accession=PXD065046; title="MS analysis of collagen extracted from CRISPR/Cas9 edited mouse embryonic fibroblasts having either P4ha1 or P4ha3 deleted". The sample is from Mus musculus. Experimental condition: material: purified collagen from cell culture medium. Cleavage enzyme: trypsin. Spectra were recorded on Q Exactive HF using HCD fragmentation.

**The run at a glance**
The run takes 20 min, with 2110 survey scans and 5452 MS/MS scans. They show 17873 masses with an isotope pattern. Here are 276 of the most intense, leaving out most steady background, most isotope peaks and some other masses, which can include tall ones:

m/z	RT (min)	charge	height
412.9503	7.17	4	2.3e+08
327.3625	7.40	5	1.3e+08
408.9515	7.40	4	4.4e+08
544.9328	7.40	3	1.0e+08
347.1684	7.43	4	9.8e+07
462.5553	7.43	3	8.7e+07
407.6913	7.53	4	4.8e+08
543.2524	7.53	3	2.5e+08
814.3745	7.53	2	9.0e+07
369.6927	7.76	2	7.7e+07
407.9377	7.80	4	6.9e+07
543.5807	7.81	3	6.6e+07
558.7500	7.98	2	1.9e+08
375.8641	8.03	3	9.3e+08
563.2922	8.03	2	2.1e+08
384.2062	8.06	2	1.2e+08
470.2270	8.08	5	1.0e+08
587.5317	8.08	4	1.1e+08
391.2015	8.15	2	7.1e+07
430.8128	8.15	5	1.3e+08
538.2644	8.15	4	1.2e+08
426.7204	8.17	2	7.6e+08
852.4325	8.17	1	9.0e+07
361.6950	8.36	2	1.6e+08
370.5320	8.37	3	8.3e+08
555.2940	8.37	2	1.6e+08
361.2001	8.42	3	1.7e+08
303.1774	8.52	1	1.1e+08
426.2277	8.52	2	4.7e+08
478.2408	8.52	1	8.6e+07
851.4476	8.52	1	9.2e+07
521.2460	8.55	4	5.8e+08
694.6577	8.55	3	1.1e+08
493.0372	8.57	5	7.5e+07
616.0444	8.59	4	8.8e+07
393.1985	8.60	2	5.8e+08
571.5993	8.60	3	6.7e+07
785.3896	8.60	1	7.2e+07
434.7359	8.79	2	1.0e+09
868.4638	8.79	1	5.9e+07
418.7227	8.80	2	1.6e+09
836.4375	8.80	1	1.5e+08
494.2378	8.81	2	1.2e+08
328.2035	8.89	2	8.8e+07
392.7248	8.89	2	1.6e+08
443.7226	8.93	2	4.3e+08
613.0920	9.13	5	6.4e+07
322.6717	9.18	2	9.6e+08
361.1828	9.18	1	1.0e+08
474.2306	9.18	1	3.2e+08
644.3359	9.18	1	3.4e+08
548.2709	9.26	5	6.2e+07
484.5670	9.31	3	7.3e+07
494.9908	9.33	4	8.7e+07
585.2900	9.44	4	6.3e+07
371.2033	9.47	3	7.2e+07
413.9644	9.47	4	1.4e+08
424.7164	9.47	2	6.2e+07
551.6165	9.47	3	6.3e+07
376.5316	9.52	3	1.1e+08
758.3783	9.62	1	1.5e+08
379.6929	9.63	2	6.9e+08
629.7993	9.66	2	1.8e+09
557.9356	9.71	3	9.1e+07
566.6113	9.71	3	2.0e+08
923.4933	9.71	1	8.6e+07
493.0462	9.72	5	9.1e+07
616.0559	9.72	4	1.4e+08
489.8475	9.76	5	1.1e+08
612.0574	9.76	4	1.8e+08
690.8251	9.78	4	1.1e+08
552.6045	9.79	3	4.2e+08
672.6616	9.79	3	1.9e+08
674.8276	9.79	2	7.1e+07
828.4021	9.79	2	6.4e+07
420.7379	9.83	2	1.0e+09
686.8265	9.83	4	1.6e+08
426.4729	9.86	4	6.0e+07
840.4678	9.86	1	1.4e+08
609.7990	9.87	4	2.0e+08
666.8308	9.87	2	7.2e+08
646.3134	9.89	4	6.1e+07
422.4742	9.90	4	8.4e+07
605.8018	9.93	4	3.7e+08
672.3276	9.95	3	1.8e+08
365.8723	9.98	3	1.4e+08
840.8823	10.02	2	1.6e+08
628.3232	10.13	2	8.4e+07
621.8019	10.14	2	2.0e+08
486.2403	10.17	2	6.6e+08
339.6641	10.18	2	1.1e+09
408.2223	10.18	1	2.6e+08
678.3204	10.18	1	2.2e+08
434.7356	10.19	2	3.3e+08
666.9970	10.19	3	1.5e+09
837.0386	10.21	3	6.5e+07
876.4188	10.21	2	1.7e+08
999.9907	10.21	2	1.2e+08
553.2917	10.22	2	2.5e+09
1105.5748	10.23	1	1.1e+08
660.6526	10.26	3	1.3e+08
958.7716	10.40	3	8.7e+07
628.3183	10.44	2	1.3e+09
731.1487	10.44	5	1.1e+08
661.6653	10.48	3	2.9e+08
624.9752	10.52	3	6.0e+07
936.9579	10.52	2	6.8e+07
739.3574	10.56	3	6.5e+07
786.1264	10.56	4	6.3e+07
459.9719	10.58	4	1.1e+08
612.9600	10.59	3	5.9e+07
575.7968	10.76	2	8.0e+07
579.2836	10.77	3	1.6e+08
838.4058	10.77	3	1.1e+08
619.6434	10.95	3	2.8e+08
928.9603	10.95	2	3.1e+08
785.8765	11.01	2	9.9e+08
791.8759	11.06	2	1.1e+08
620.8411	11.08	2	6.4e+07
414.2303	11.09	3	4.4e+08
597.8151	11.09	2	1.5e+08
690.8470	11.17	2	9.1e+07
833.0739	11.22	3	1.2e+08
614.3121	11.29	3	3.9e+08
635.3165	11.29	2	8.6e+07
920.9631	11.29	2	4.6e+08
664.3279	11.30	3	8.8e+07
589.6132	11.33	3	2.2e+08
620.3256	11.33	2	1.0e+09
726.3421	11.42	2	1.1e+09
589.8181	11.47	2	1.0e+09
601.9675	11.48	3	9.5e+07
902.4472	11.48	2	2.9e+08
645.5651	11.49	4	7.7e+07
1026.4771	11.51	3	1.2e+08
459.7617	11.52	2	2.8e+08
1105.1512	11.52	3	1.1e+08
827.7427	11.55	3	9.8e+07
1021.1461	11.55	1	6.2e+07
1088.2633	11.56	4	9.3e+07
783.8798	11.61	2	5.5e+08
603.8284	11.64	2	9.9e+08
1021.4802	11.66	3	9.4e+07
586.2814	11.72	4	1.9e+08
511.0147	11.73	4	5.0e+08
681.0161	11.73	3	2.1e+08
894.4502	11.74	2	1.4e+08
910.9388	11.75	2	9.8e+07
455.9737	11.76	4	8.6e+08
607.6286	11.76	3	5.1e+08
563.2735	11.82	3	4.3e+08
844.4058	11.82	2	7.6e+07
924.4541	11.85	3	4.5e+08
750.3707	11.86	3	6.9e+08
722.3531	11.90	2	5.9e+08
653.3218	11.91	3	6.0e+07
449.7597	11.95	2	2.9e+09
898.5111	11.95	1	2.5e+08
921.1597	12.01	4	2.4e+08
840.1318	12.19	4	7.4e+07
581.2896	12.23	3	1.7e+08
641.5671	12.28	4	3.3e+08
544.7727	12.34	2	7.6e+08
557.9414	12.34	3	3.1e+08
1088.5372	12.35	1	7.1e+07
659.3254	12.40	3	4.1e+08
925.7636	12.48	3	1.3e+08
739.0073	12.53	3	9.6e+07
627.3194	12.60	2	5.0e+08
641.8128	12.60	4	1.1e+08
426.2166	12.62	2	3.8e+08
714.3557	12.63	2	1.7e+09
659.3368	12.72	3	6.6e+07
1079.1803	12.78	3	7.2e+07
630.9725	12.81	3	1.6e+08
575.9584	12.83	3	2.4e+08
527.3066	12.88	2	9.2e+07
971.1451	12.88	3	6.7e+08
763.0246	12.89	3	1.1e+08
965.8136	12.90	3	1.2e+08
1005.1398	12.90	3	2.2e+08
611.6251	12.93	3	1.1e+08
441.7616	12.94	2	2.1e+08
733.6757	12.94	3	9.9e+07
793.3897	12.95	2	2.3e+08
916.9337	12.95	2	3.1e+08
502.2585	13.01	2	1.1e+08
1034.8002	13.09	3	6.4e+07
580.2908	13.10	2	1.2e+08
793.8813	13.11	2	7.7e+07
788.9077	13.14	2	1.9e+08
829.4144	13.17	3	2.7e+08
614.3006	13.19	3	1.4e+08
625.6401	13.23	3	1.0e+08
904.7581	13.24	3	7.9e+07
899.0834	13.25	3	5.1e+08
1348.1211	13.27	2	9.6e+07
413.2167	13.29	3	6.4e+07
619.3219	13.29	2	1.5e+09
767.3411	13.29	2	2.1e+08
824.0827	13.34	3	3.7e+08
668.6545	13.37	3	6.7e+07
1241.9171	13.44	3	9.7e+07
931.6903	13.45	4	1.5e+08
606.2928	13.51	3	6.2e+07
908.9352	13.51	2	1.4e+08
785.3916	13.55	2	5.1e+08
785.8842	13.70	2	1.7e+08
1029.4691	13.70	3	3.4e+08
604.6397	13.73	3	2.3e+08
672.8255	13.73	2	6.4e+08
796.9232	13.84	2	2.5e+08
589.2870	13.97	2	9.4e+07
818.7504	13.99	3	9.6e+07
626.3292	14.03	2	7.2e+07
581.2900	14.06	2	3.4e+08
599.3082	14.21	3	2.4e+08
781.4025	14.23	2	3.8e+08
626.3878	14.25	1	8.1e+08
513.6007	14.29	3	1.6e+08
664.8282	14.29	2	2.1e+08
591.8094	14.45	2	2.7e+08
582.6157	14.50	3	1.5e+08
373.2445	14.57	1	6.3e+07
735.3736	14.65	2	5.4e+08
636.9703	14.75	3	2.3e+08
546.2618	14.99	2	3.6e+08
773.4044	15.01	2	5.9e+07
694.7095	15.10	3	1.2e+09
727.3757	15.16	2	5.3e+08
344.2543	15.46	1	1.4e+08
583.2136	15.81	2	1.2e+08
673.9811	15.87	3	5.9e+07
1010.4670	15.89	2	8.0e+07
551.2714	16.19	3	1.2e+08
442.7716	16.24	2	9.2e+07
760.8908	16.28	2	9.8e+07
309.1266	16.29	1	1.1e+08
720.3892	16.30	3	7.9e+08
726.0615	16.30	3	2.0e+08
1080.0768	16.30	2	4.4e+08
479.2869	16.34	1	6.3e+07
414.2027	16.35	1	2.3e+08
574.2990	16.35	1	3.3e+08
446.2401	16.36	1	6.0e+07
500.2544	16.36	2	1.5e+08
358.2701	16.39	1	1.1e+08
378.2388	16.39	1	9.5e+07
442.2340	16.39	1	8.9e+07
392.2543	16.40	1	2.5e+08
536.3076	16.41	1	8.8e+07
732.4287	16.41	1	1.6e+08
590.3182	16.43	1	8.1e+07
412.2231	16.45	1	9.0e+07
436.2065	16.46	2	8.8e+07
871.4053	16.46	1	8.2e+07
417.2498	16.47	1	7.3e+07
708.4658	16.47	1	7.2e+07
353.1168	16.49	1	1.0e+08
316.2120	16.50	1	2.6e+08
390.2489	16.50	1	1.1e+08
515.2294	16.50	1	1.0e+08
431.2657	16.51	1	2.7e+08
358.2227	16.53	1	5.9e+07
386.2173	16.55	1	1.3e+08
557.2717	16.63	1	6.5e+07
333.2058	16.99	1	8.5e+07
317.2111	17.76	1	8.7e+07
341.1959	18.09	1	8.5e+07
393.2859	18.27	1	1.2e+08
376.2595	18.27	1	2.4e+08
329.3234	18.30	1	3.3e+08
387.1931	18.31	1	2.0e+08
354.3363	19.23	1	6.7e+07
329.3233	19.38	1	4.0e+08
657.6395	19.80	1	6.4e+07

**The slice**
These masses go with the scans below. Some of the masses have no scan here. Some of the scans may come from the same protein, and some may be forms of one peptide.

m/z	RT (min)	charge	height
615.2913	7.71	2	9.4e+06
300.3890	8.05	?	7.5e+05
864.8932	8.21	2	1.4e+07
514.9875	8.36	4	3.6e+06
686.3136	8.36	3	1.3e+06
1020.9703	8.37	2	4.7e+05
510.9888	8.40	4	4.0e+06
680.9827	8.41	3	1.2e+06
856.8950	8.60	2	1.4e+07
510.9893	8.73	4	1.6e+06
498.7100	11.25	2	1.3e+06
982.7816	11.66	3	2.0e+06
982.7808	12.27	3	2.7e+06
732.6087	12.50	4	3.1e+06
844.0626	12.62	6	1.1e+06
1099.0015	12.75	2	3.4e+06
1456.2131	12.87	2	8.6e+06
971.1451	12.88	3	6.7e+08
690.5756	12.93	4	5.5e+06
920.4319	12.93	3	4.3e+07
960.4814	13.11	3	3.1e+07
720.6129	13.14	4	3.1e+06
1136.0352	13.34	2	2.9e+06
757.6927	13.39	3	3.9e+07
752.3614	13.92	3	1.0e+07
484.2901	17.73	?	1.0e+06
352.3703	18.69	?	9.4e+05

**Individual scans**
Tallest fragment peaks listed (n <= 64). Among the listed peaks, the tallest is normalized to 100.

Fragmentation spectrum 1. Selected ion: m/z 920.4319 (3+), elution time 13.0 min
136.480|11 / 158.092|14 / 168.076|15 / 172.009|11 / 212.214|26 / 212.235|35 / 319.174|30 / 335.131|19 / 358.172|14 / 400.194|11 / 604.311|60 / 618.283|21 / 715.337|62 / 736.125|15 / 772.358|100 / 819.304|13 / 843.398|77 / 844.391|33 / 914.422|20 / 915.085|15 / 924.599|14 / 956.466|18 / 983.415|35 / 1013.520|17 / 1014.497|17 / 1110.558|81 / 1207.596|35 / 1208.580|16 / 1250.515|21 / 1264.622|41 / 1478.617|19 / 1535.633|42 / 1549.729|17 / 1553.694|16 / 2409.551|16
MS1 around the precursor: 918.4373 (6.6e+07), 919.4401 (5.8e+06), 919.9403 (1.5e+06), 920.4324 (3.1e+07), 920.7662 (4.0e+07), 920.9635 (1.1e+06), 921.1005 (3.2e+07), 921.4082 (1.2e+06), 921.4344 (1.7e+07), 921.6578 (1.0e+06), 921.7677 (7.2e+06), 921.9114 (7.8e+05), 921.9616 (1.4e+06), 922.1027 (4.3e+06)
Suggested sequence: QGPSGSSGERGPP(ox)GPMGPPGLAGPP(ox)GESGR
Estimated probability: 35%
Runners-up: none found
Ion assignments:
  158.092 a2
  168.076 b2-H2O
  319.174 y3
  358.172 y7(2+)
  400.194 internal GERG
  604.311 y13(2+)
  618.283 y6
  715.337 y7
  772.358 y8
  843.398 y9
  844.391 y9 iso1
  914.422 precursor-H2O(3+)
  956.466 y10
  983.415 b11-NH3
  1013.520 y11
  1110.558 y12
  1207.596 y13
  1208.580 y13 iso1
  1250.515 b14-NH3
  1264.622 y14
  1478.617 b16-NH3
  1535.633 b17-NH3
  1549.729 y17

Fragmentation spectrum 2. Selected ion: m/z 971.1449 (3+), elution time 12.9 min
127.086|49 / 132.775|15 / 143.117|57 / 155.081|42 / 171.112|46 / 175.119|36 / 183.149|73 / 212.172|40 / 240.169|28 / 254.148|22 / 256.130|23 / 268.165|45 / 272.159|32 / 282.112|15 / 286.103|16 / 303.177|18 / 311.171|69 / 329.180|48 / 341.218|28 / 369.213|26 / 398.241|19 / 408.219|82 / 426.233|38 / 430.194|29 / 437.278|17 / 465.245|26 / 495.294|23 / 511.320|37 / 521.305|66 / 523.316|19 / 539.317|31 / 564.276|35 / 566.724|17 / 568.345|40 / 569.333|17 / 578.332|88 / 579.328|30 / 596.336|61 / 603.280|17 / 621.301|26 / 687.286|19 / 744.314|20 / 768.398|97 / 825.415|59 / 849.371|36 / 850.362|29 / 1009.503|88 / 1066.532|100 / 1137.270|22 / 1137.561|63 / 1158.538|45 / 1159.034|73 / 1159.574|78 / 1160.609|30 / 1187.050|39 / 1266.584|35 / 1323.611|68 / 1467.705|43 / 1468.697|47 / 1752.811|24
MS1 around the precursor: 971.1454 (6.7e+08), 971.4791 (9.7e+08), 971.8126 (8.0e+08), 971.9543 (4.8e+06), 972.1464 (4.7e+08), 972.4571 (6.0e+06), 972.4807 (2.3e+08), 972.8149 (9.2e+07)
Suggested sequence: GLTGPIGP(ox)P(ox)GPAGAP(ox)GDKGEAGPSGPP(ox)GPTGAR
Estimated probability: 15%
Runners-up: GLTGPIGPP(ox)GP(ox)AGAP(ox)GDKGEAGPSGPP(ox)GPTGAR [15%]
Ion assignments (top candidate):
  127.086 internal GP-CO
  143.117 a2
  155.081 internal GP
  171.112 b2
  175.119 y1
  254.148 b3-H2O
  256.130 internal TGP
  268.165 internal GPI
  272.159 b3
  286.103 internal P(ox)GD
  303.177 y3
  311.171 b4-H2O
  329.180 b4
  369.213 internal LTGP
  398.241 a5
  408.219 b5-H2O
  426.233 b5
  430.194 internal DKGE
  511.320 a6
  521.305 b6-H2O
  539.317 b6
  568.345 a7
  578.332 b7-H2O
  579.328 b7-H2O iso1
  596.336 b7
  768.398 y8
  825.415 y9
  1009.503 y11
  1066.532 y12
  1137.561 y13
  1158.538 y26(2+)
  1159.034 y26(2+) iso1
  1187.050 y27(2+)
  1323.611 y15

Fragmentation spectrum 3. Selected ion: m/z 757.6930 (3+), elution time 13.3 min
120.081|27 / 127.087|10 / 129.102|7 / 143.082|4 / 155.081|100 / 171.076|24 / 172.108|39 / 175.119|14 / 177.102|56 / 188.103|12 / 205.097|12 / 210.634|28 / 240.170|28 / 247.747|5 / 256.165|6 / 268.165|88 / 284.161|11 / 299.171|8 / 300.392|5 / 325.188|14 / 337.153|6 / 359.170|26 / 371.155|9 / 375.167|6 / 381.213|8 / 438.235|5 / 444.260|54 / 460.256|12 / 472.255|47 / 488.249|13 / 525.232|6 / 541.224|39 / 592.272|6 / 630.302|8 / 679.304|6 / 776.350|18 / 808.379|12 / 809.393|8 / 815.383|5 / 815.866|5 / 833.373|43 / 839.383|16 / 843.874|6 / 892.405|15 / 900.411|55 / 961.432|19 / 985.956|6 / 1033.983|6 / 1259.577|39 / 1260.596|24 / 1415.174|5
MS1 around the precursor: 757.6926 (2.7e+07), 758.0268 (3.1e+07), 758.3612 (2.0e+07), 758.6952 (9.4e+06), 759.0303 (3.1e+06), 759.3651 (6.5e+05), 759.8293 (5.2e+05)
Suggested sequence: GFPGLP(ox)GPSGEP(ox)GKQGPSGSSGER
Estimated probability: 55%
Runners-up: GFP(ox)GLPGPSGEP(ox)GKQGPSGSSGER [15%]
Ion assignments (top candidate):
  120.081 imm. F
  175.119 y1
  177.102 a2
  205.097 b2
  268.165 internal PGL
  284.161 internal GLP(ox)
  299.171 internal P(ox)GK
  359.170 b4
  371.155 internal PSGE
  381.213 internal PGLP(ox)
  438.235 internal PGLP(ox)G
  444.260 a5
  472.255 b5
  541.224 internal P(ox)GPSGE
  592.272 y6
  630.302 y13(2+)
  679.304 y7
  776.350 y8
  815.383 y17(2+)
  833.373 y9
  900.411 y19(2+)
  961.432 y10
  1033.983 y22(2+)

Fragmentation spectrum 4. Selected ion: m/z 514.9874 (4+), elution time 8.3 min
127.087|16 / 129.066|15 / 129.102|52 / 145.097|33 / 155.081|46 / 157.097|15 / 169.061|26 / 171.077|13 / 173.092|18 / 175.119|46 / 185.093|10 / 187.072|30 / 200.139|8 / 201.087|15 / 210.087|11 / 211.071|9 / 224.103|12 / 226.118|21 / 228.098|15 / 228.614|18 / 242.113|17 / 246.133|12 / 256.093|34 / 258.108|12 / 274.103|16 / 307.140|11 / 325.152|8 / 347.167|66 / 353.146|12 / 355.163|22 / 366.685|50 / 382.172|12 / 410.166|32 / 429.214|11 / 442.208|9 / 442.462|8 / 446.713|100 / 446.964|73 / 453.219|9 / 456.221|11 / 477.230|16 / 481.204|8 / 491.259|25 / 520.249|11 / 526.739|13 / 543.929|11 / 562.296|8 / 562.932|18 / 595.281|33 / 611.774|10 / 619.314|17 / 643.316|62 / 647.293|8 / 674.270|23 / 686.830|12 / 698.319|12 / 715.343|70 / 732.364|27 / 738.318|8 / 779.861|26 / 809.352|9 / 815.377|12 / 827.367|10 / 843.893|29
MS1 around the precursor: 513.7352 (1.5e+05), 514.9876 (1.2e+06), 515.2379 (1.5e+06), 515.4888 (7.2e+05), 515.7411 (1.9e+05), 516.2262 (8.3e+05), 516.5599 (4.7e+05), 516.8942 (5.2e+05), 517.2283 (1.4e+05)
Suggested sequence: unassigned

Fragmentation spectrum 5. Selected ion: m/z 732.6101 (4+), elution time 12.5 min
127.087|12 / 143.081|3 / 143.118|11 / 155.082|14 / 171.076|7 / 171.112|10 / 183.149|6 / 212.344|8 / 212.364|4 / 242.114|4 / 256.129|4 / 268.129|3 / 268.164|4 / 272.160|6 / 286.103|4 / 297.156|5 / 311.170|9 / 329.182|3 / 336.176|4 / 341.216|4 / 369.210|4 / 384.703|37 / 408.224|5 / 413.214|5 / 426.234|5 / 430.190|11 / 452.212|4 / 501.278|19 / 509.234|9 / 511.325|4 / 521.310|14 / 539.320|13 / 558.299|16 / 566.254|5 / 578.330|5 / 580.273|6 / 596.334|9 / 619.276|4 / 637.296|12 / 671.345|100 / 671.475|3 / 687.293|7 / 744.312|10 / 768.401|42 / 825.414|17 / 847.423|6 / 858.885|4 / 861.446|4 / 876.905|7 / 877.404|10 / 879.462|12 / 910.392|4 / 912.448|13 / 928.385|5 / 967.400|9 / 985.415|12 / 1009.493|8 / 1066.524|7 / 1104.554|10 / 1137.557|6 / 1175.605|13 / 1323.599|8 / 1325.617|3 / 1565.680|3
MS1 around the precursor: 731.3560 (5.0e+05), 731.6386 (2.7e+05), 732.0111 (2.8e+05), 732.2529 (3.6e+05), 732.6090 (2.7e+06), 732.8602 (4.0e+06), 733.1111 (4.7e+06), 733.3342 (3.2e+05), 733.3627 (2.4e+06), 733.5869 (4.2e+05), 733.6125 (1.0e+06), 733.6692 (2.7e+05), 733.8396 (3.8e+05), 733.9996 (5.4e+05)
Suggested sequence: GLTGPIGP(ox)P(ox)GP(ox)AGAP(ox)GDKGEAGPSGPP(ox)GPTGAR
Estimated probability: 35%
Runners-up: none found
Ion assignments:
  127.087 internal GP-CO
  143.081 internal GP(ox)-CO
  143.118 a2
  155.082 internal GP
  171.076 internal GP(ox)
  171.112 b2
  242.114 internal GP(ox)A
  256.129 internal TGP
  268.129 internal GPP(ox)
  268.164 internal GPI
  272.160 b3
  286.103 internal P(ox)GD
  311.170 b4-H2O
  329.182 b4
  336.176 y7(2+)
  369.210 internal LTGP
  384.703 y8(2+)
  408.224 b5-H2O
  413.214 y9(2+)
  426.234 b5
  430.190 internal DKGE
  452.212 internal PSGPP(ox)
  501.278 y5
  509.234 internal PSGPP(ox)G
  511.325 a6
  521.310 b6-H2O
  539.320 b6
  558.299 y6
  578.330 b7-H2O
  596.334 b7
  671.345 y7
  768.401 y8
  825.414 y9
  861.446 b10-H2O
  879.462 b10
  912.448 y10
  1009.493 y11
  1066.524 y12
  1137.557 y13

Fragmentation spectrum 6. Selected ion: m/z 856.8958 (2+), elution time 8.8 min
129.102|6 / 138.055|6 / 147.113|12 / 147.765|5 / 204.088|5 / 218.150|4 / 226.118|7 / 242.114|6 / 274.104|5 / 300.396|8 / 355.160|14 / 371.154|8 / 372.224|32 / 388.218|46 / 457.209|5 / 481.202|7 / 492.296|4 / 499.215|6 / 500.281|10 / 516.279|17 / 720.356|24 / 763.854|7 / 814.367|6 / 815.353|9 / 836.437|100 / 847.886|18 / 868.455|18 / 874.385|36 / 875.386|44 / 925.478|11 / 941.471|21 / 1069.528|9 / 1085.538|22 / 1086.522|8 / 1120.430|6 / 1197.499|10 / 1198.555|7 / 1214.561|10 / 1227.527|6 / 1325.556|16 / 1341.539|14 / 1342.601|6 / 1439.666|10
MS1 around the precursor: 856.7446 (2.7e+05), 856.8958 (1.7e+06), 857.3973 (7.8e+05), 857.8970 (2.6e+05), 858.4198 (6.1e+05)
Suggested sequence: EGSPGAEGSPGRDGAP(ox)GAK
Estimated probability: 65%
Runners-up: EGSPGAEGSP(ox)GRDGAPGAK [5%]
Ion assignments (top candidate):
  129.102 y1-H2O
  147.113 y1
  218.150 y2
  226.118 internal PGA
  242.114 internal GSP
  274.104 b3
  355.160 internal PGAE
  371.154 b4
  388.218 y4
  481.202 b6-H2O
  499.215 b6
  516.279 y6
  720.356 y16(2+)
  763.854 y17(2+)
  847.886 precursor-H2O(2+)
  941.471 y10
  1085.538 y12
  1197.499 b13
  1214.561 y13
  1325.556 b15
  1342.601 y15
  1439.666 y16

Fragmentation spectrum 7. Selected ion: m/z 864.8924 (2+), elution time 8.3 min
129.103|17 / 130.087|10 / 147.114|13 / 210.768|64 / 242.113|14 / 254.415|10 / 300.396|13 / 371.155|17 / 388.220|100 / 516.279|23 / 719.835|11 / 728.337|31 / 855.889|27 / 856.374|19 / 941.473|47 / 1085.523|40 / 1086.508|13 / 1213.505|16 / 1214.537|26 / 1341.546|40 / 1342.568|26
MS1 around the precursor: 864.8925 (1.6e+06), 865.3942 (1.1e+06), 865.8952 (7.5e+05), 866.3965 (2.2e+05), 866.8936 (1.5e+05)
Suggested sequence: EGSP(ox)GAEGSPGRDGAP(ox)GAK
Estimated probability: 40%
Runners-up: none found
Ion assignments:
  129.103 y1-H2O
  130.087 y1-NH3
  147.114 y1
  242.113 internal P(ox)GA
  371.155 internal P(ox)GAE
  388.220 y4
  516.279 y6
  719.835 y16-NH3(2+)
  728.337 y16(2+)
  855.889 precursor-H2O(2+)
  856.374 precursor-NH3(2+)
  941.473 y10
  1085.523 y12
  1213.505 b13
  1214.537 y13
  1341.546 b15
  1342.568 b15 iso1

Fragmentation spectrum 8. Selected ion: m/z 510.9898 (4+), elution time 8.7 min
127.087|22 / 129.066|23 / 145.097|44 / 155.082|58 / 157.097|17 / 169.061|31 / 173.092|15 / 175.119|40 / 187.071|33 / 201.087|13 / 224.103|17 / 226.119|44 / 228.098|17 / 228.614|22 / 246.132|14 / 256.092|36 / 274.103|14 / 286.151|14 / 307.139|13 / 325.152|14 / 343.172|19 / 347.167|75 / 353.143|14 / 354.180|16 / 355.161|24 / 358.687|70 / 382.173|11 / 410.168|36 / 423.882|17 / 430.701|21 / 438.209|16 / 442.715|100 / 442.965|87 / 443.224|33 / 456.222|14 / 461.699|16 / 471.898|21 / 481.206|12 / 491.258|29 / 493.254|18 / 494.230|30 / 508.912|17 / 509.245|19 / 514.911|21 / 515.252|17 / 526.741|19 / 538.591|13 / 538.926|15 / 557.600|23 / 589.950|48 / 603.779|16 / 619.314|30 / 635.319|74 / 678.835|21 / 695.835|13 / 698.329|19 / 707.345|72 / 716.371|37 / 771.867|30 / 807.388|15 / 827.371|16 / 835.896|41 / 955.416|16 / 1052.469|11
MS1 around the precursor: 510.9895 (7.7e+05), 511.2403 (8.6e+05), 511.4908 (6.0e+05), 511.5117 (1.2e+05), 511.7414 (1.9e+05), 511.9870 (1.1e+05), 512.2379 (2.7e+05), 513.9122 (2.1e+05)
Suggested sequence: unknown

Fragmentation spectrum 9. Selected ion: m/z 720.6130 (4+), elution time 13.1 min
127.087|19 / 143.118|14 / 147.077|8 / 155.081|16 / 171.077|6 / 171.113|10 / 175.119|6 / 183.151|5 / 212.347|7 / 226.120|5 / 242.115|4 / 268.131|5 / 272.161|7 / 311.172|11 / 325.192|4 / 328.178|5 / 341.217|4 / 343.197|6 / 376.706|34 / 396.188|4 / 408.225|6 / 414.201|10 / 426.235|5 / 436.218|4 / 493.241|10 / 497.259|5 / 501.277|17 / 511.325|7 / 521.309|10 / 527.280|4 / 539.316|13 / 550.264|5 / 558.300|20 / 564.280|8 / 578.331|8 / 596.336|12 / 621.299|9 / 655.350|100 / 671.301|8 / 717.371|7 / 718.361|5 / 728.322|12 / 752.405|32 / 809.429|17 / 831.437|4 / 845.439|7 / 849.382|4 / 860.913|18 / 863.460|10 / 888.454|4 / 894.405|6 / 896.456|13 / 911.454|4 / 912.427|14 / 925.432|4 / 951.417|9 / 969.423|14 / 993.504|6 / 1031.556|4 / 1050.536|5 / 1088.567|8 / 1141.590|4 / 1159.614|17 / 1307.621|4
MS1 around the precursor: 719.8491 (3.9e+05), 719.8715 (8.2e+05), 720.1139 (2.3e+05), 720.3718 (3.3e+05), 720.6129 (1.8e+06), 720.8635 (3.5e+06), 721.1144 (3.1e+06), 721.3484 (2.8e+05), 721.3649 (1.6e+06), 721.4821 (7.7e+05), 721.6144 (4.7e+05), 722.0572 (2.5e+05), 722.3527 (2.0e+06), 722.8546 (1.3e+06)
Suggested sequence: GLTGPIGPP(ox)GPAGAP(ox)GDKGEAGPSGPPGPTGAR
Estimated probability: 70%
Runners-up: none found
Ion assignments:
  127.087 internal GP-CO
  143.118 a2
  155.081 internal GP
  171.077 internal P(ox)G
  171.113 b2
  175.119 y1
  226.120 internal GPA
  242.115 internal GAP(ox)
  268.131 internal GPP(ox)
  272.161 b3
  311.172 b4-H2O
  325.192 internal GPIG
  328.178 y7(2+)
  376.706 y8(2+)
  396.188 internal P(ox)GPAG
  408.225 b5-H2O
  414.201 internal P(ox)GDK
  426.235 b5
  436.218 internal PP(ox)GPA
  493.241 internal PP(ox)GPAG
  497.259 y11(2+)
  501.277 y5
  511.325 a6
  521.309 b6-H2O
  539.316 b6
  558.300 y6
  578.331 b7-H2O
  596.336 b7
  655.350 y7
  718.361 y16(2+)
  752.405 y8
  809.429 y9
  845.439 b10-H2O
  860.913 y19(2+)
  863.460 b10
  896.456 y10
  993.504 y11
  1031.556 b12
  1050.536 y12
  1088.567 b13
  1141.590 b14-H2O
  1159.614 b14
  1307.621 y15

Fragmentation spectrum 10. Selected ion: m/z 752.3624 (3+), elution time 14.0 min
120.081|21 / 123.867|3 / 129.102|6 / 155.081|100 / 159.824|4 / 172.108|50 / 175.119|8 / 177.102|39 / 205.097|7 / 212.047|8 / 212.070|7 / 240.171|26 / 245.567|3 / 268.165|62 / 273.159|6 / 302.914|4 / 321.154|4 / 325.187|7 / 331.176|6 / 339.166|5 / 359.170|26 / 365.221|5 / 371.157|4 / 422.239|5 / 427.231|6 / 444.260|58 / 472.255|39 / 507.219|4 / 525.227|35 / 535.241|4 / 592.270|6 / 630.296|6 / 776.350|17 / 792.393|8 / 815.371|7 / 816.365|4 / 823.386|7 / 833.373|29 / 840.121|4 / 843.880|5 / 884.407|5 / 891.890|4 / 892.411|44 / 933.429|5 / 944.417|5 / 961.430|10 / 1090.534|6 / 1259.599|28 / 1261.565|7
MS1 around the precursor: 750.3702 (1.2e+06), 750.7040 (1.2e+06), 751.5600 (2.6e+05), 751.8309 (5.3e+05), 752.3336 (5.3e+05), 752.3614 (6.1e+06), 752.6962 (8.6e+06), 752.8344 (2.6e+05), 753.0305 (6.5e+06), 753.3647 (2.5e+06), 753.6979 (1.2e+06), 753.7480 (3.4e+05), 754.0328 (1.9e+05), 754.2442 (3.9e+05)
Suggested sequence: GFPGLPGPSGEP(ox)GKQGPSGSSGER
Estimated probability: 75%
Runners-up: none found
Ion assignments:
  120.081 imm. F
  155.081 internal PG
  175.119 y1
  177.102 a2
  205.097 b2
  268.165 internal PGL
  325.187 internal GLPG
  331.176 a4
  339.166 internal PGPS
  359.170 b4
  365.221 internal PGLP
  371.157 internal PSGE
  422.239 internal PGLPG
  427.231 internal P(ox)GKQ
  444.260 a5
  472.255 b5
  525.227 internal PGPSGE
  535.241 y5
  592.270 y6
  630.296 y13(2+)
  776.350 y8
  792.393 b9-H2O
  815.371 y17(2+)
  823.386 b18-H2O(2+)
  833.373 y9
  843.880 y18(2+)
  892.411 y19(2+)
  944.417 y10-NH3
  961.430 y10
  1090.534 y23-H2O(2+)
  1259.599 y13

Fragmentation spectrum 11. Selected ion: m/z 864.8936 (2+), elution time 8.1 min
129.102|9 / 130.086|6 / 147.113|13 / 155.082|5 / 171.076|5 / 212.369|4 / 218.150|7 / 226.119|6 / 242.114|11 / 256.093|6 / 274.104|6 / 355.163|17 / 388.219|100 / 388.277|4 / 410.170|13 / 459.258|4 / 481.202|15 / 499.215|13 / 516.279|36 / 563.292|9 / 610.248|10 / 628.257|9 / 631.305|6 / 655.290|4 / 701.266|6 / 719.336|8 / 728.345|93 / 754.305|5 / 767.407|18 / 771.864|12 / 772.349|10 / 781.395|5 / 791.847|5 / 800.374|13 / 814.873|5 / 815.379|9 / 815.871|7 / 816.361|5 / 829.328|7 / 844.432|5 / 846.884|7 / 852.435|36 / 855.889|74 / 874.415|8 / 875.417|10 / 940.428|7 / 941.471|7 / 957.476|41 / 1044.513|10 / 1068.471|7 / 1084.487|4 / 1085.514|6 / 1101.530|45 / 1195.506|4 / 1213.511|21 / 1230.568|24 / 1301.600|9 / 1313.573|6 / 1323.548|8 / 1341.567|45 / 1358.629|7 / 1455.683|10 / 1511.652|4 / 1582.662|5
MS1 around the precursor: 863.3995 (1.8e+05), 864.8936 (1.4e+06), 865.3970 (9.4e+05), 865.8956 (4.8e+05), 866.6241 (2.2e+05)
Suggested sequence: EGSPGAEGSP(ox)GRDGAP(ox)GAK
Estimated probability: 75%
Runners-up: none found
Ion assignments:
  129.102 y1-H2O
  130.086 y1-NH3
  147.113 y1
  155.082 internal PG
  171.076 internal P(ox)G
  218.150 y2
  226.119 internal PGA
  242.114 internal GSP
  256.093 b3-H2O
  274.104 b3
  355.163 internal PGAE
  388.219 y4
  410.170 b5-H2O
  459.258 y5
  481.202 b6-H2O
  499.215 b6
  516.279 y6
  610.248 b7-H2O
  628.257 b7
  631.305 y7
  719.336 y16-H2O(2+)
  728.345 y16(2+)
  754.305 b9-H2O
  771.864 y17(2+)
  791.847 b18(2+)
  800.374 y18(2+)
  844.432 y9
  855.889 precursor-H2O(2+)
  957.476 y10
  1044.513 y11
  1101.530 y12
  1195.506 b13-H2O
  1213.511 b13
  1230.568 y13
  1301.600 y14
  1313.573 a15
  1323.548 b15-H2O
  1341.567 b15
  1358.629 y15
  1455.683 y16
  1511.652 b17
  1582.662 b18

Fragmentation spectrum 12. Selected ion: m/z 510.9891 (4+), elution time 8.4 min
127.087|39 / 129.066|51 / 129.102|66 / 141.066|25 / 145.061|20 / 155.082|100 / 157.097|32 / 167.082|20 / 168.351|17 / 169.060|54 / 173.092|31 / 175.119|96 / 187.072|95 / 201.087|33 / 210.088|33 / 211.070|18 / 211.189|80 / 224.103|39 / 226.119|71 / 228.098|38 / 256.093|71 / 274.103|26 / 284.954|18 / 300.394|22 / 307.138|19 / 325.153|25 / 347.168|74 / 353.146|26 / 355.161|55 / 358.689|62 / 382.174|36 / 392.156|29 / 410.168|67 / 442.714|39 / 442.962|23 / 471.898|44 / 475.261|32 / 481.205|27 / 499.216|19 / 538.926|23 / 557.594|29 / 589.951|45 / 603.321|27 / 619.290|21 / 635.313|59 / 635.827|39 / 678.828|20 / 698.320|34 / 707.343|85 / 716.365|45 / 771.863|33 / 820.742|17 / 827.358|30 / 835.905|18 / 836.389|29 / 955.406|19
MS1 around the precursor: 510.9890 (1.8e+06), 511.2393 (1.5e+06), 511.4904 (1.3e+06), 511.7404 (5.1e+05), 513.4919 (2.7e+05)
Suggested sequence: EGSPGAEGSPGRDGAP(ox)GAKGDR
Estimated probability: 90%
Runners-up: none found
Ion assignments:
  127.087 internal PG-CO
  129.066 internal GA
  145.061 internal GS
  155.082 internal PG
  169.060 b2-H2O
  173.092 internal AE-CO
  175.119 y1
  187.072 b2
  201.087 internal AE
  226.119 internal PGA
  256.093 b3-H2O
  274.103 b3
  347.168 y3
  353.146 b4-H2O
  355.161 internal PGAE
  358.689 y7(2+)
  410.168 b5-H2O
  442.714 y19(4+)
  442.962 y19(4+) iso1
  471.898 y15(3+)
  475.261 y4
  481.205 b6-H2O
  499.216 b6
  557.594 y18(3+)
  589.951 y19(3+)
  603.321 y6
  635.313 y13(2+)
  678.828 y14(2+)
  707.343 y15(2+)
  716.365 y7
  771.863 y16(2+)
  835.905 y18(2+)

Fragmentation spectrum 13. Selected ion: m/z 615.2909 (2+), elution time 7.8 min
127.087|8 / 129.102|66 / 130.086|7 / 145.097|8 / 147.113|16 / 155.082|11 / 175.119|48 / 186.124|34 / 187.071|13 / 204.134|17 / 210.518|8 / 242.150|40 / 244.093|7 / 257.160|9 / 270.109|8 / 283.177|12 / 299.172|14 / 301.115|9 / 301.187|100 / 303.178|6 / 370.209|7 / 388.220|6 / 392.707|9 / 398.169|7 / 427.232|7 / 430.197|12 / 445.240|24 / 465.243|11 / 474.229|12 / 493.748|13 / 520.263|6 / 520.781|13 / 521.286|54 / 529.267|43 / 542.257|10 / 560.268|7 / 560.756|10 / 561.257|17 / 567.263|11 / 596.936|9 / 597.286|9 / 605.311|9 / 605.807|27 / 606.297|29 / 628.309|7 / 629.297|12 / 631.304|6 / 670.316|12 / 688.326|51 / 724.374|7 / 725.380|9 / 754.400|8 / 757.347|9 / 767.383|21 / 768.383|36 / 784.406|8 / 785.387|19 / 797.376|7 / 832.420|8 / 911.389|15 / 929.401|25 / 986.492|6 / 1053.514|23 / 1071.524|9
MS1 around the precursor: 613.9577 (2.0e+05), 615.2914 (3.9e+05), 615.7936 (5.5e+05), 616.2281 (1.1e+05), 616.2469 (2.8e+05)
Suggested sequence: no confident match

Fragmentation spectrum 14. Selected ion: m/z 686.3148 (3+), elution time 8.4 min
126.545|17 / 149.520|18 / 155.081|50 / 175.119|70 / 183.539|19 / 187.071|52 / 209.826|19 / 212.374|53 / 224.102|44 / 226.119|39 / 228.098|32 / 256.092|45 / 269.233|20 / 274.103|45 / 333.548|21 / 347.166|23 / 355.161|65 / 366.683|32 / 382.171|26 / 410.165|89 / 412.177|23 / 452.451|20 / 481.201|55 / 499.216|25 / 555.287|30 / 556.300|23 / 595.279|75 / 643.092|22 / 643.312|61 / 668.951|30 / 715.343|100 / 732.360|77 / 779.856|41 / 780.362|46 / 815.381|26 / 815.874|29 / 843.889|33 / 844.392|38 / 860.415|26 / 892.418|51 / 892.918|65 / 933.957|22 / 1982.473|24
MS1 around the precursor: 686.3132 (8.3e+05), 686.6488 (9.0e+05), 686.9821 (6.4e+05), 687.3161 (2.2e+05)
Suggested sequence: no confident match

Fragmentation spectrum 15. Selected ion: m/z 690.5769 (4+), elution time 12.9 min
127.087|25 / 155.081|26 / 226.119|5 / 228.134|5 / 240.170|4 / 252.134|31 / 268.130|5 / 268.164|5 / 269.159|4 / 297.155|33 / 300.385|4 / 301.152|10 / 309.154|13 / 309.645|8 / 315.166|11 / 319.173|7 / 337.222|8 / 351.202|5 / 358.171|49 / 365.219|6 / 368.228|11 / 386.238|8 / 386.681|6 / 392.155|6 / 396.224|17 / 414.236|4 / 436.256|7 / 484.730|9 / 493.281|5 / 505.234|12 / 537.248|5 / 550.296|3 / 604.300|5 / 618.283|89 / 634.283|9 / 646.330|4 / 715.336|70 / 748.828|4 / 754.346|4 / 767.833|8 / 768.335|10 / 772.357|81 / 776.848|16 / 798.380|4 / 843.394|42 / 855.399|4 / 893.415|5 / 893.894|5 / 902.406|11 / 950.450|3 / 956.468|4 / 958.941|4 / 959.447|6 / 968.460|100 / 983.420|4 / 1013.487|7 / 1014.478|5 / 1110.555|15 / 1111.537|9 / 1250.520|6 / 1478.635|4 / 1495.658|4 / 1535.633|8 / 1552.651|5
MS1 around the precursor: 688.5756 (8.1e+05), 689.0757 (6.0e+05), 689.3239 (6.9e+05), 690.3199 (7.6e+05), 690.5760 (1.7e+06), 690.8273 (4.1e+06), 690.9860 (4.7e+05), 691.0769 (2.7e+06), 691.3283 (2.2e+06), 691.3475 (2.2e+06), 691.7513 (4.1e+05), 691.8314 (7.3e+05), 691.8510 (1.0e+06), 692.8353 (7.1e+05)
Suggested sequence: QGPSGSSGERGPP(ox)GPMGPPGLAGPP(ox)GESGR
Estimated probability: 35%
Runners-up: none found
Ion assignments:
  127.087 internal GP-CO
  155.081 internal GP
  226.119 internal AGP
  252.134 internal GPP
  268.130 internal GPP(ox)
  268.164 internal PGL
  309.154 internal GPPG
  309.645 y6(2+)
  319.173 y3
  358.171 y7(2+)
  365.219 internal PPGL
  386.681 y8(2+)
  396.224 internal PGLAG
  436.256 internal PPGLA
  493.281 internal PPGLAG
  505.234 y5
  537.248 internal PMGPPG
  604.300 y13(2+)
  618.283 y6
  634.283 b14(2+)
  715.336 y7
  754.346 y8-H2O
  767.833 b17-H2O(2+)
  768.335 b17-NH3(2+)
  772.357 y8
  776.848 b17(2+)
  843.394 y9
  893.415 b20-H2O(2+)
  893.894 b20-NH3(2+)
  902.406 b20(2+)
  956.468 y10
  958.941 b21(2+)
  959.447 b21(2+) iso1
  983.420 b11-NH3
  1013.487 y11
  1014.478 b23-NH3(2+)
  1110.555 y12
  1250.520 b14-NH3
  1478.635 b16-NH3
  1495.658 b16
  1535.633 b17-NH3

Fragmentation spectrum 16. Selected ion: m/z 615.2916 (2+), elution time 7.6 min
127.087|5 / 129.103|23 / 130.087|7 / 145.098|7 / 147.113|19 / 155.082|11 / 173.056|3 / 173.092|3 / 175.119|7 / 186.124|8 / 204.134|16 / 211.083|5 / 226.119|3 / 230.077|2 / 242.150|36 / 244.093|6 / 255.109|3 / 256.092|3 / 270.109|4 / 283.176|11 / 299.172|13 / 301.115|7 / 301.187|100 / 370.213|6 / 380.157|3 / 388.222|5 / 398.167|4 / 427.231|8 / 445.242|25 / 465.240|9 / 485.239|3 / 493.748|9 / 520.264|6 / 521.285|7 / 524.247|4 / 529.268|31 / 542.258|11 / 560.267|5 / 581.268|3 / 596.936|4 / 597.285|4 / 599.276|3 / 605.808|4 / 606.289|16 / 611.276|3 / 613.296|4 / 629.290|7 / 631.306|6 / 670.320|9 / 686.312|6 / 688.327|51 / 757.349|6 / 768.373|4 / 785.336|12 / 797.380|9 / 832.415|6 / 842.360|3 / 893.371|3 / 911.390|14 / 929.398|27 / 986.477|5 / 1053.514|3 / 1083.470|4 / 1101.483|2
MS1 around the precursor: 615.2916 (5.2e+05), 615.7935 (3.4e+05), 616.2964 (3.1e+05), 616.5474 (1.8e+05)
Suggested sequence: unassigned

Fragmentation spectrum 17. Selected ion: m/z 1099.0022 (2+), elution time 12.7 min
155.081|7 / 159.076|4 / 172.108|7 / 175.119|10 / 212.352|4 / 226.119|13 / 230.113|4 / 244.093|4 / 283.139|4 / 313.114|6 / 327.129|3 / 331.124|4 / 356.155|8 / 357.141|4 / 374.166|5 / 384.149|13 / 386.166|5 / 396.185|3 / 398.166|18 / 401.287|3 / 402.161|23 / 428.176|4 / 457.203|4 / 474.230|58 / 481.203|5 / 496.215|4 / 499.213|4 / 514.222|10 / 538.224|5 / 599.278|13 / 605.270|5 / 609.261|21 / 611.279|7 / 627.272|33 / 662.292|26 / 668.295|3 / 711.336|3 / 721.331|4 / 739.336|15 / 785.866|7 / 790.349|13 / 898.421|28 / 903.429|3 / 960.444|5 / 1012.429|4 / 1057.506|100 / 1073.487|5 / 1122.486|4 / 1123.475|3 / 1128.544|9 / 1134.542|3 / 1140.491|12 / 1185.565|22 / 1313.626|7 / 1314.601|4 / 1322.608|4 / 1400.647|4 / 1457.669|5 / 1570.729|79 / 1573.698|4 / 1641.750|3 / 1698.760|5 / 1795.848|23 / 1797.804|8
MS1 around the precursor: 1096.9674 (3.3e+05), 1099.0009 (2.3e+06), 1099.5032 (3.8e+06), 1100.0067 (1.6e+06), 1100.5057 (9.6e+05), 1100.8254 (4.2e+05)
Suggested sequence: GDTGAPGAP(ox)GSQGAPGLQGMP(ox)GER
Estimated probability: 75%
Runners-up: none found
Ion assignments:
  155.081 internal PG
  159.076 internal TG
  175.119 y1
  226.119 internal GAP
  230.113 internal TGA
  283.139 internal GAPG
  313.114 b4-H2O
  331.124 b4
  374.166 a5
  384.149 b5-H2O
  386.166 internal P(ox)GSQ
  396.185 internal PGAP(ox)G
  402.161 b5
  457.203 y4-NH3
  474.230 y4
  481.203 b6-H2O
  499.213 b6
  514.222 internal P(ox)GSQGA
  538.224 b7-H2O
  599.278 a8
  605.270 y5
  609.261 b8-H2O
  627.272 b8
  662.292 y6
  785.866 y16(2+)
  790.349 y7
  898.421 y19(2+)
  903.429 y8
  1012.429 b12
  1057.506 y10
  1122.486 b14-H2O
  1123.475 b14-H2O iso1
  1128.544 y11
  1140.491 b14
  1185.565 y12
  1313.626 y13
  1400.647 y14
  1457.669 y15
  1570.729 y16
  1641.750 y17
  1795.848 y19

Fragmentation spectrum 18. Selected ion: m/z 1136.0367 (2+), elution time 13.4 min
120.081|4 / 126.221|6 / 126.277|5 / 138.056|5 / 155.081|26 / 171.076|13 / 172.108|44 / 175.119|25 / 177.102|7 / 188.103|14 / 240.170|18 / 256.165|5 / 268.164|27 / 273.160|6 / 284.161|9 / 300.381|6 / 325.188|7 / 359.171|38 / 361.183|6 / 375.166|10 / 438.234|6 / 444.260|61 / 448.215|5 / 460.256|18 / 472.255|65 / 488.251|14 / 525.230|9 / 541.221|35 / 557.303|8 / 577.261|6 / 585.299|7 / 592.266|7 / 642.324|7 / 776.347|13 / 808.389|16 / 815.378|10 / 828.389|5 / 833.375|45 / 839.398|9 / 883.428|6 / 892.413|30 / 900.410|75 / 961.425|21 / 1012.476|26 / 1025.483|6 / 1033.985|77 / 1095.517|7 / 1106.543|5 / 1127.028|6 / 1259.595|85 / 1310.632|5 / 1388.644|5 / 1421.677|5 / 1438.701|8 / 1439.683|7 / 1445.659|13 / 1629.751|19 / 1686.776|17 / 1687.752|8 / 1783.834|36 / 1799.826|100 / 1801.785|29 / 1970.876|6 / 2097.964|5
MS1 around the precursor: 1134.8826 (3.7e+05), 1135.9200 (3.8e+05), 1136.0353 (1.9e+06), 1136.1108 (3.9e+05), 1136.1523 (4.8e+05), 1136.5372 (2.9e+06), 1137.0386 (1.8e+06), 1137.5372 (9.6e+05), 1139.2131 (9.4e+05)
Suggested sequence: GFPGLP(ox)GPSGEP(ox)GKQGPSGSSGER
Estimated probability: 50%
Runners-up: GFP(ox)GLPGPSGEP(ox)GKQGPSGSSGER [20%]
Ion assignments (top candidate):
  120.081 imm. F
  155.081 internal PG
  171.076 internal P(ox)G
  175.119 y1
  177.102 a2
  268.164 internal PGL
  284.161 internal GLP(ox)
  359.171 b4
  361.183 y3
  438.234 internal PGLP(ox)G
  444.260 a5
  448.215 y4
  472.255 b5
  541.221 internal P(ox)GPSGE
  557.303 a6
  585.299 b6
  592.266 y6
  642.324 b7
  776.347 y8
  808.389 b9-H2O
  815.378 y17(2+)
  833.375 y9
  883.428 b10
  900.410 y19(2+)
  961.425 y10
  1012.476 b11
  1025.483 y22-NH3(2+)
  1033.985 y22(2+)
  1127.028 precursor-H2O(2+)
  1259.595 y13
  1310.632 b14
  1388.644 y14
  1421.677 b15-NH3
  1438.701 b15
  1439.683 b15 iso1
  1445.659 y15
  1629.751 y17
  1686.776 y18
  1687.752 y18 iso1
  1799.826 y19

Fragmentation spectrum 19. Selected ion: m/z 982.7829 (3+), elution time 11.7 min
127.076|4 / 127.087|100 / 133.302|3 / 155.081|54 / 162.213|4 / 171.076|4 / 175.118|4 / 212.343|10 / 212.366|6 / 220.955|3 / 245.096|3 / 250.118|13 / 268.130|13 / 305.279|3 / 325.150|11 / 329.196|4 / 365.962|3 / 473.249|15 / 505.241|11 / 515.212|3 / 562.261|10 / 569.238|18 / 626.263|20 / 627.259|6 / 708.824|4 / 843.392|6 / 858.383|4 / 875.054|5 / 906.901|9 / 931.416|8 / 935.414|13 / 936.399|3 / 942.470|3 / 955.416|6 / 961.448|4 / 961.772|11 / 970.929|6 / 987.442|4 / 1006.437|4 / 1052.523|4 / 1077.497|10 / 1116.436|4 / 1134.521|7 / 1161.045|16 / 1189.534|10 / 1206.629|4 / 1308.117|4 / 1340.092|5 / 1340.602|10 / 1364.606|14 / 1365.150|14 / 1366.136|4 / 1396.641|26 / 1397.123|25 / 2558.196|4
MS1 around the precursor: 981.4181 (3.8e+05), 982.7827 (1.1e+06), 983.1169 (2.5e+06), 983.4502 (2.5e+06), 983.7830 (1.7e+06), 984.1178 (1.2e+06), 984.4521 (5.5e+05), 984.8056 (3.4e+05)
Suggested sequence: GPP(ox)GPM(ox)GPP(ox)GLAGPP(ox)GESGREGSP(ox)GAEGSPGR
Estimated probability: 35%
Runners-up: none found
Ion assignments:
  127.087 a2
  155.081 b2
  171.076 internal P(ox)G
  175.118 y1
  245.096 internal PM(ox)
  250.118 b3-H2O
  268.130 b3
  325.150 b4
  329.196 y3
  473.249 y5
  505.241 b6-CH4SO
  515.212 internal P(ox)GAEGS
  562.261 b7-CH4SO
  569.238 b6
  626.263 b7
  627.259 b7 iso1
  708.824 y15(2+)
  843.392 y9
  858.383 y18(2+)
  906.901 y19(2+)
  931.416 y30(3+)
  935.414 y20(2+)
  942.470 b11-CH4SO
  961.448 precursor-CH4SO(3+)
  961.772 precursor-CH4SO(3+) iso1
  970.929 y21(2+)
  987.442 y11
  1006.437 b11
  1077.497 b12
  1134.521 b13
  1161.045 y25(2+)
  1189.534 y26(2+)
  1308.117 y29-CH4SO(2+)
  1340.092 y29(2+)
  1340.602 y29(2+) iso1
  1396.641 y30(2+)
  1397.123 y30(2+) iso1
  2558.196 y28-CH4SO

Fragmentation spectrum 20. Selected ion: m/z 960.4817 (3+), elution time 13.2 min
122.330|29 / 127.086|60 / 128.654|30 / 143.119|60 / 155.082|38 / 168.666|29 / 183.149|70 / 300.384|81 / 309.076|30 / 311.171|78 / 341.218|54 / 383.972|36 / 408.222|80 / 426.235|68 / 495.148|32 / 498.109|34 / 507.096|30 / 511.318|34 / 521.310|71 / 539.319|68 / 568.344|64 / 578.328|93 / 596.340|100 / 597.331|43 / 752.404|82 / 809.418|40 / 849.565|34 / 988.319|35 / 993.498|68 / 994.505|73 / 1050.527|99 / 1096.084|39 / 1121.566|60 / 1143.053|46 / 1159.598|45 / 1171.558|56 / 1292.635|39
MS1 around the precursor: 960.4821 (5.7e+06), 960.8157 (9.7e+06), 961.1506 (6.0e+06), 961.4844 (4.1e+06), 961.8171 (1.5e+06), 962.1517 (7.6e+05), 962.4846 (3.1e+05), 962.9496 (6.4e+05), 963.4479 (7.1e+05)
Suggested sequence: GLTGPIGPP(ox)GPAGAP(ox)GDKGEAGPSGPPGPTGAR
Estimated probability: 30%
Runners-up: none found
Ion assignments:
  127.086 internal GP-CO
  143.119 a2
  155.082 internal GP
  311.171 b4-H2O
  408.222 b5-H2O
  426.235 b5
  511.318 a6
  521.310 b6-H2O
  539.319 b6
  568.344 a7
  578.328 b7-H2O
  596.340 b7
  752.404 y8
  809.418 y9
  993.498 y11
  994.505 y11 iso1
  1050.527 y12
  1121.566 y13
  1159.598 b14

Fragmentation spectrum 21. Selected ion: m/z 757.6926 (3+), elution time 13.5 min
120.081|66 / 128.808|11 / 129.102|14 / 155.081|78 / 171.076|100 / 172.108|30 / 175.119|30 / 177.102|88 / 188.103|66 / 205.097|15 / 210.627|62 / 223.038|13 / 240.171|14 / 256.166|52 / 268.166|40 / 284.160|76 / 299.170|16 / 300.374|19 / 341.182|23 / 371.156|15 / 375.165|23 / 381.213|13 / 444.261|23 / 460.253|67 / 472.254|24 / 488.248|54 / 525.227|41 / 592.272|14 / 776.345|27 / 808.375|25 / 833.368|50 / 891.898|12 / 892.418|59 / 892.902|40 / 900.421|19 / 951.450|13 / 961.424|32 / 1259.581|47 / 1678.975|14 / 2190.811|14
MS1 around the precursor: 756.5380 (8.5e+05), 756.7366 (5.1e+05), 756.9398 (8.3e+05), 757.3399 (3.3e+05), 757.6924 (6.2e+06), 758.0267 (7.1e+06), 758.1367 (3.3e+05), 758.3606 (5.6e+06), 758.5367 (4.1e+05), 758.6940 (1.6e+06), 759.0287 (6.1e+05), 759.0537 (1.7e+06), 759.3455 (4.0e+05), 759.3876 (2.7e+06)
Suggested sequence: GFP(ox)GLPGPSGEP(ox)GKQGPSGSSGER
Estimated probability: 35%
Runners-up: none found
Ion assignments:
  120.081 imm. F
  175.119 y1
  177.102 a2
  205.097 b2
  268.166 internal GLP
  284.160 internal P(ox)GL
  299.170 internal P(ox)GK
  371.156 internal PSGE
  375.165 b4
  381.213 internal P(ox)GLP
  460.253 a5
  488.248 b5
  525.227 internal PGPSGE
  592.272 y6
  776.345 y8
  808.375 b9-H2O
  833.368 y9
  892.418 y19(2+)
  961.424 y10
  1259.581 y13

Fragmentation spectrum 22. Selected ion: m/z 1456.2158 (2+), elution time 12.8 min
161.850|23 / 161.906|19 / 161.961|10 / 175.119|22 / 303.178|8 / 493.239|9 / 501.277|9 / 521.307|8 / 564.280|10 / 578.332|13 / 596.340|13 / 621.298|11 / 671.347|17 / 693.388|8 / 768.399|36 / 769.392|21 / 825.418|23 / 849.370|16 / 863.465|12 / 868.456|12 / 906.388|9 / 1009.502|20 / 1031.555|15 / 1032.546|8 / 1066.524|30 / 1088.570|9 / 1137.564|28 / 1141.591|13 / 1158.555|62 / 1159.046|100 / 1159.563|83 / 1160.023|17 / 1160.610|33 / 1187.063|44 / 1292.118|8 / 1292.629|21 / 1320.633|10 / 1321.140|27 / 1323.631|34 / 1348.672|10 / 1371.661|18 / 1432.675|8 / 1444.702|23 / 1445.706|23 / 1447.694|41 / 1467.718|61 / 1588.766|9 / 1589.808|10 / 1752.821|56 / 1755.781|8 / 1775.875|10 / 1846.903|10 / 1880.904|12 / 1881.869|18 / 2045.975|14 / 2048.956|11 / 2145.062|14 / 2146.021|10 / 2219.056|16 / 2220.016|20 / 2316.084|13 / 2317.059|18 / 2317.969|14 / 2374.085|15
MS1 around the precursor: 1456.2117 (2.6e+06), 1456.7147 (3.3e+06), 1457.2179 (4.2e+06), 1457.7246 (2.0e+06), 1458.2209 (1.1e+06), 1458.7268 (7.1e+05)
Suggested sequence: unidentified

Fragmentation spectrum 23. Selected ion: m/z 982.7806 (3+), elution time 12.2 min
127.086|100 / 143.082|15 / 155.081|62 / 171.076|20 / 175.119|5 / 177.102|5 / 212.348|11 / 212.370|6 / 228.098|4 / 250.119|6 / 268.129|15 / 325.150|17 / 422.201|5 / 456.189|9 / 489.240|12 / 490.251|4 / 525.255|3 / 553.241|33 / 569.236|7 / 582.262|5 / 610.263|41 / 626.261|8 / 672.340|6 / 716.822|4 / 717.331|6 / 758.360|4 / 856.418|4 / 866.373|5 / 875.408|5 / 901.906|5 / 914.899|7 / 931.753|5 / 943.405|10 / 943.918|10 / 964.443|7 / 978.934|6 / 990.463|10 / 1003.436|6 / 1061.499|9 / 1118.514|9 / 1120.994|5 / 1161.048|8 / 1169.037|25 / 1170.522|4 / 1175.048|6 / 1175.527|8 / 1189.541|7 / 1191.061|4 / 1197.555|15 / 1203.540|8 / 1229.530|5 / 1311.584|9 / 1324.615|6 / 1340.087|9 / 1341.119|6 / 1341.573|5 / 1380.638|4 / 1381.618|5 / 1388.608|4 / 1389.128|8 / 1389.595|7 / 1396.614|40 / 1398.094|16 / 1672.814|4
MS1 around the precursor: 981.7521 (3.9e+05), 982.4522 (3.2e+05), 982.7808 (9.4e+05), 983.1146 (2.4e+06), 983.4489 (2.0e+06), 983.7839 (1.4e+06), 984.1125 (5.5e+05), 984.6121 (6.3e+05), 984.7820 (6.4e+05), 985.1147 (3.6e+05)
Suggested sequence: GPP(ox)GPMGPP(ox)GLAGPP(ox)GESGREGSP(ox)GAEGSP(ox)GR
Estimated probability: 35%
Runners-up: none found
Ion assignments:
  127.086 a2
  143.082 internal P(ox)G-CO
  155.081 b2
  171.076 internal P(ox)G
  175.119 y1
  250.119 b3-H2O
  268.129 b3
  325.150 b4
  422.201 b5
  456.189 internal P(ox)GPMG
  489.240 y5
  490.251 y5 iso1
  553.241 b6
  582.262 a7
  610.263 b7
  716.822 y15(2+)
  717.331 y15(2+) iso1
  866.373 y18(2+)
  914.899 y19(2+)
  943.405 y20(2+)
  943.918 y20(2+) iso1
  978.934 y21(2+)
  990.463 b11
  1003.436 y11
  1061.499 b12
  1118.514 b13
  1120.994 b25-NH3(2+)
  1169.037 y25(2+)
  1197.555 y26(2+)
  1229.530 b27(2+)
  1311.584 y28(2+)
  1340.087 y29(2+)
  1396.614 y30(2+)

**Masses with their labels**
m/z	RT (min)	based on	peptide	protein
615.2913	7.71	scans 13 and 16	unassigned	-
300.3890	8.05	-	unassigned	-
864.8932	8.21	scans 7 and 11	EGSPGAEGSP(ox)GRDGAP(ox)GAK (uncertain)	Col1a1, if the peptide is right
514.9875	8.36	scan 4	unassigned	-
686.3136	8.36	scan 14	unassigned	-
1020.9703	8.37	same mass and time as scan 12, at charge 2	EGSPGAEGSPGRDGAP(ox)GAKGDR	Col1a1
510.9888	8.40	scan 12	EGSPGAEGSPGRDGAP(ox)GAKGDR	Col1a1
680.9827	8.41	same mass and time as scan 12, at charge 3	EGSPGAEGSPGRDGAP(ox)GAKGDR	Col1a1
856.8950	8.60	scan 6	EGSPGAEGSPGRDGAP(ox)GAK (uncertain)	Col1a1, if the peptide is right
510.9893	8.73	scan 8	unassigned	-
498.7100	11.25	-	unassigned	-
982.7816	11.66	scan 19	GPP(ox)GPM(ox)GPP(ox)GLAGPP(ox)GESGREGSP(ox)GAEGSPGR (only a guess)	Col1a1, if the peptide is right
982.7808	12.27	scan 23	GPP(ox)GPMGPP(ox)GLAGPP(ox)GESGREGSP(ox)GAEGSP(ox)GR (only a guess)	Col1a1, if the peptide is right
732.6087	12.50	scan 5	GLTGPIGP(ox)P(ox)GP(ox)AGAP(ox)GDKGEAGPSGPP(ox)GPTGAR (only a guess)	Col1a1, if the peptide is right
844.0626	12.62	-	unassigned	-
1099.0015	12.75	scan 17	GDTGAPGAP(ox)GSQGAPGLQGMP(ox)GER (uncertain)	Col1a1, if the peptide is right
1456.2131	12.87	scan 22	unassigned	-
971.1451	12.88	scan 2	GLTGPIGP(ox)P(ox)GPAGAP(ox)GDKGEAGPSGPP(ox)GPTGAR (only a guess)	Col1a1, if the peptide is right
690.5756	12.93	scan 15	QGPSGSSGERGPP(ox)GPMGPPGLAGPP(ox)GESGR (only a guess)	Col1a1, if the peptide is right
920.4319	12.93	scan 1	QGPSGSSGERGPP(ox)GPMGPPGLAGPP(ox)GESGR (only a guess)	Col1a1, if the peptide is right
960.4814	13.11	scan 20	GLTGPIGPP(ox)GPAGAP(ox)GDKGEAGPSGPPGPTGAR (only a guess)	Col1a1, if the peptide is right
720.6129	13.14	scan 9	GLTGPIGPP(ox)GPAGAP(ox)GDKGEAGPSGPPGPTGAR (uncertain)	Col1a1, if the peptide is right
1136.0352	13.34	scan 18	GFPGLP(ox)GPSGEP(ox)GKQGPSGSSGER (uncertain)	Col1a1, if the peptide is right
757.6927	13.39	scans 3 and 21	GFPGLP(ox)GPSGEP(ox)GKQGPSGSSGER (uncertain)	Col1a1, if the peptide is right
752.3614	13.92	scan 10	GFPGLPGPSGEP(ox)GKQGPSGSSGER (uncertain)	Col1a1, if the peptide is right
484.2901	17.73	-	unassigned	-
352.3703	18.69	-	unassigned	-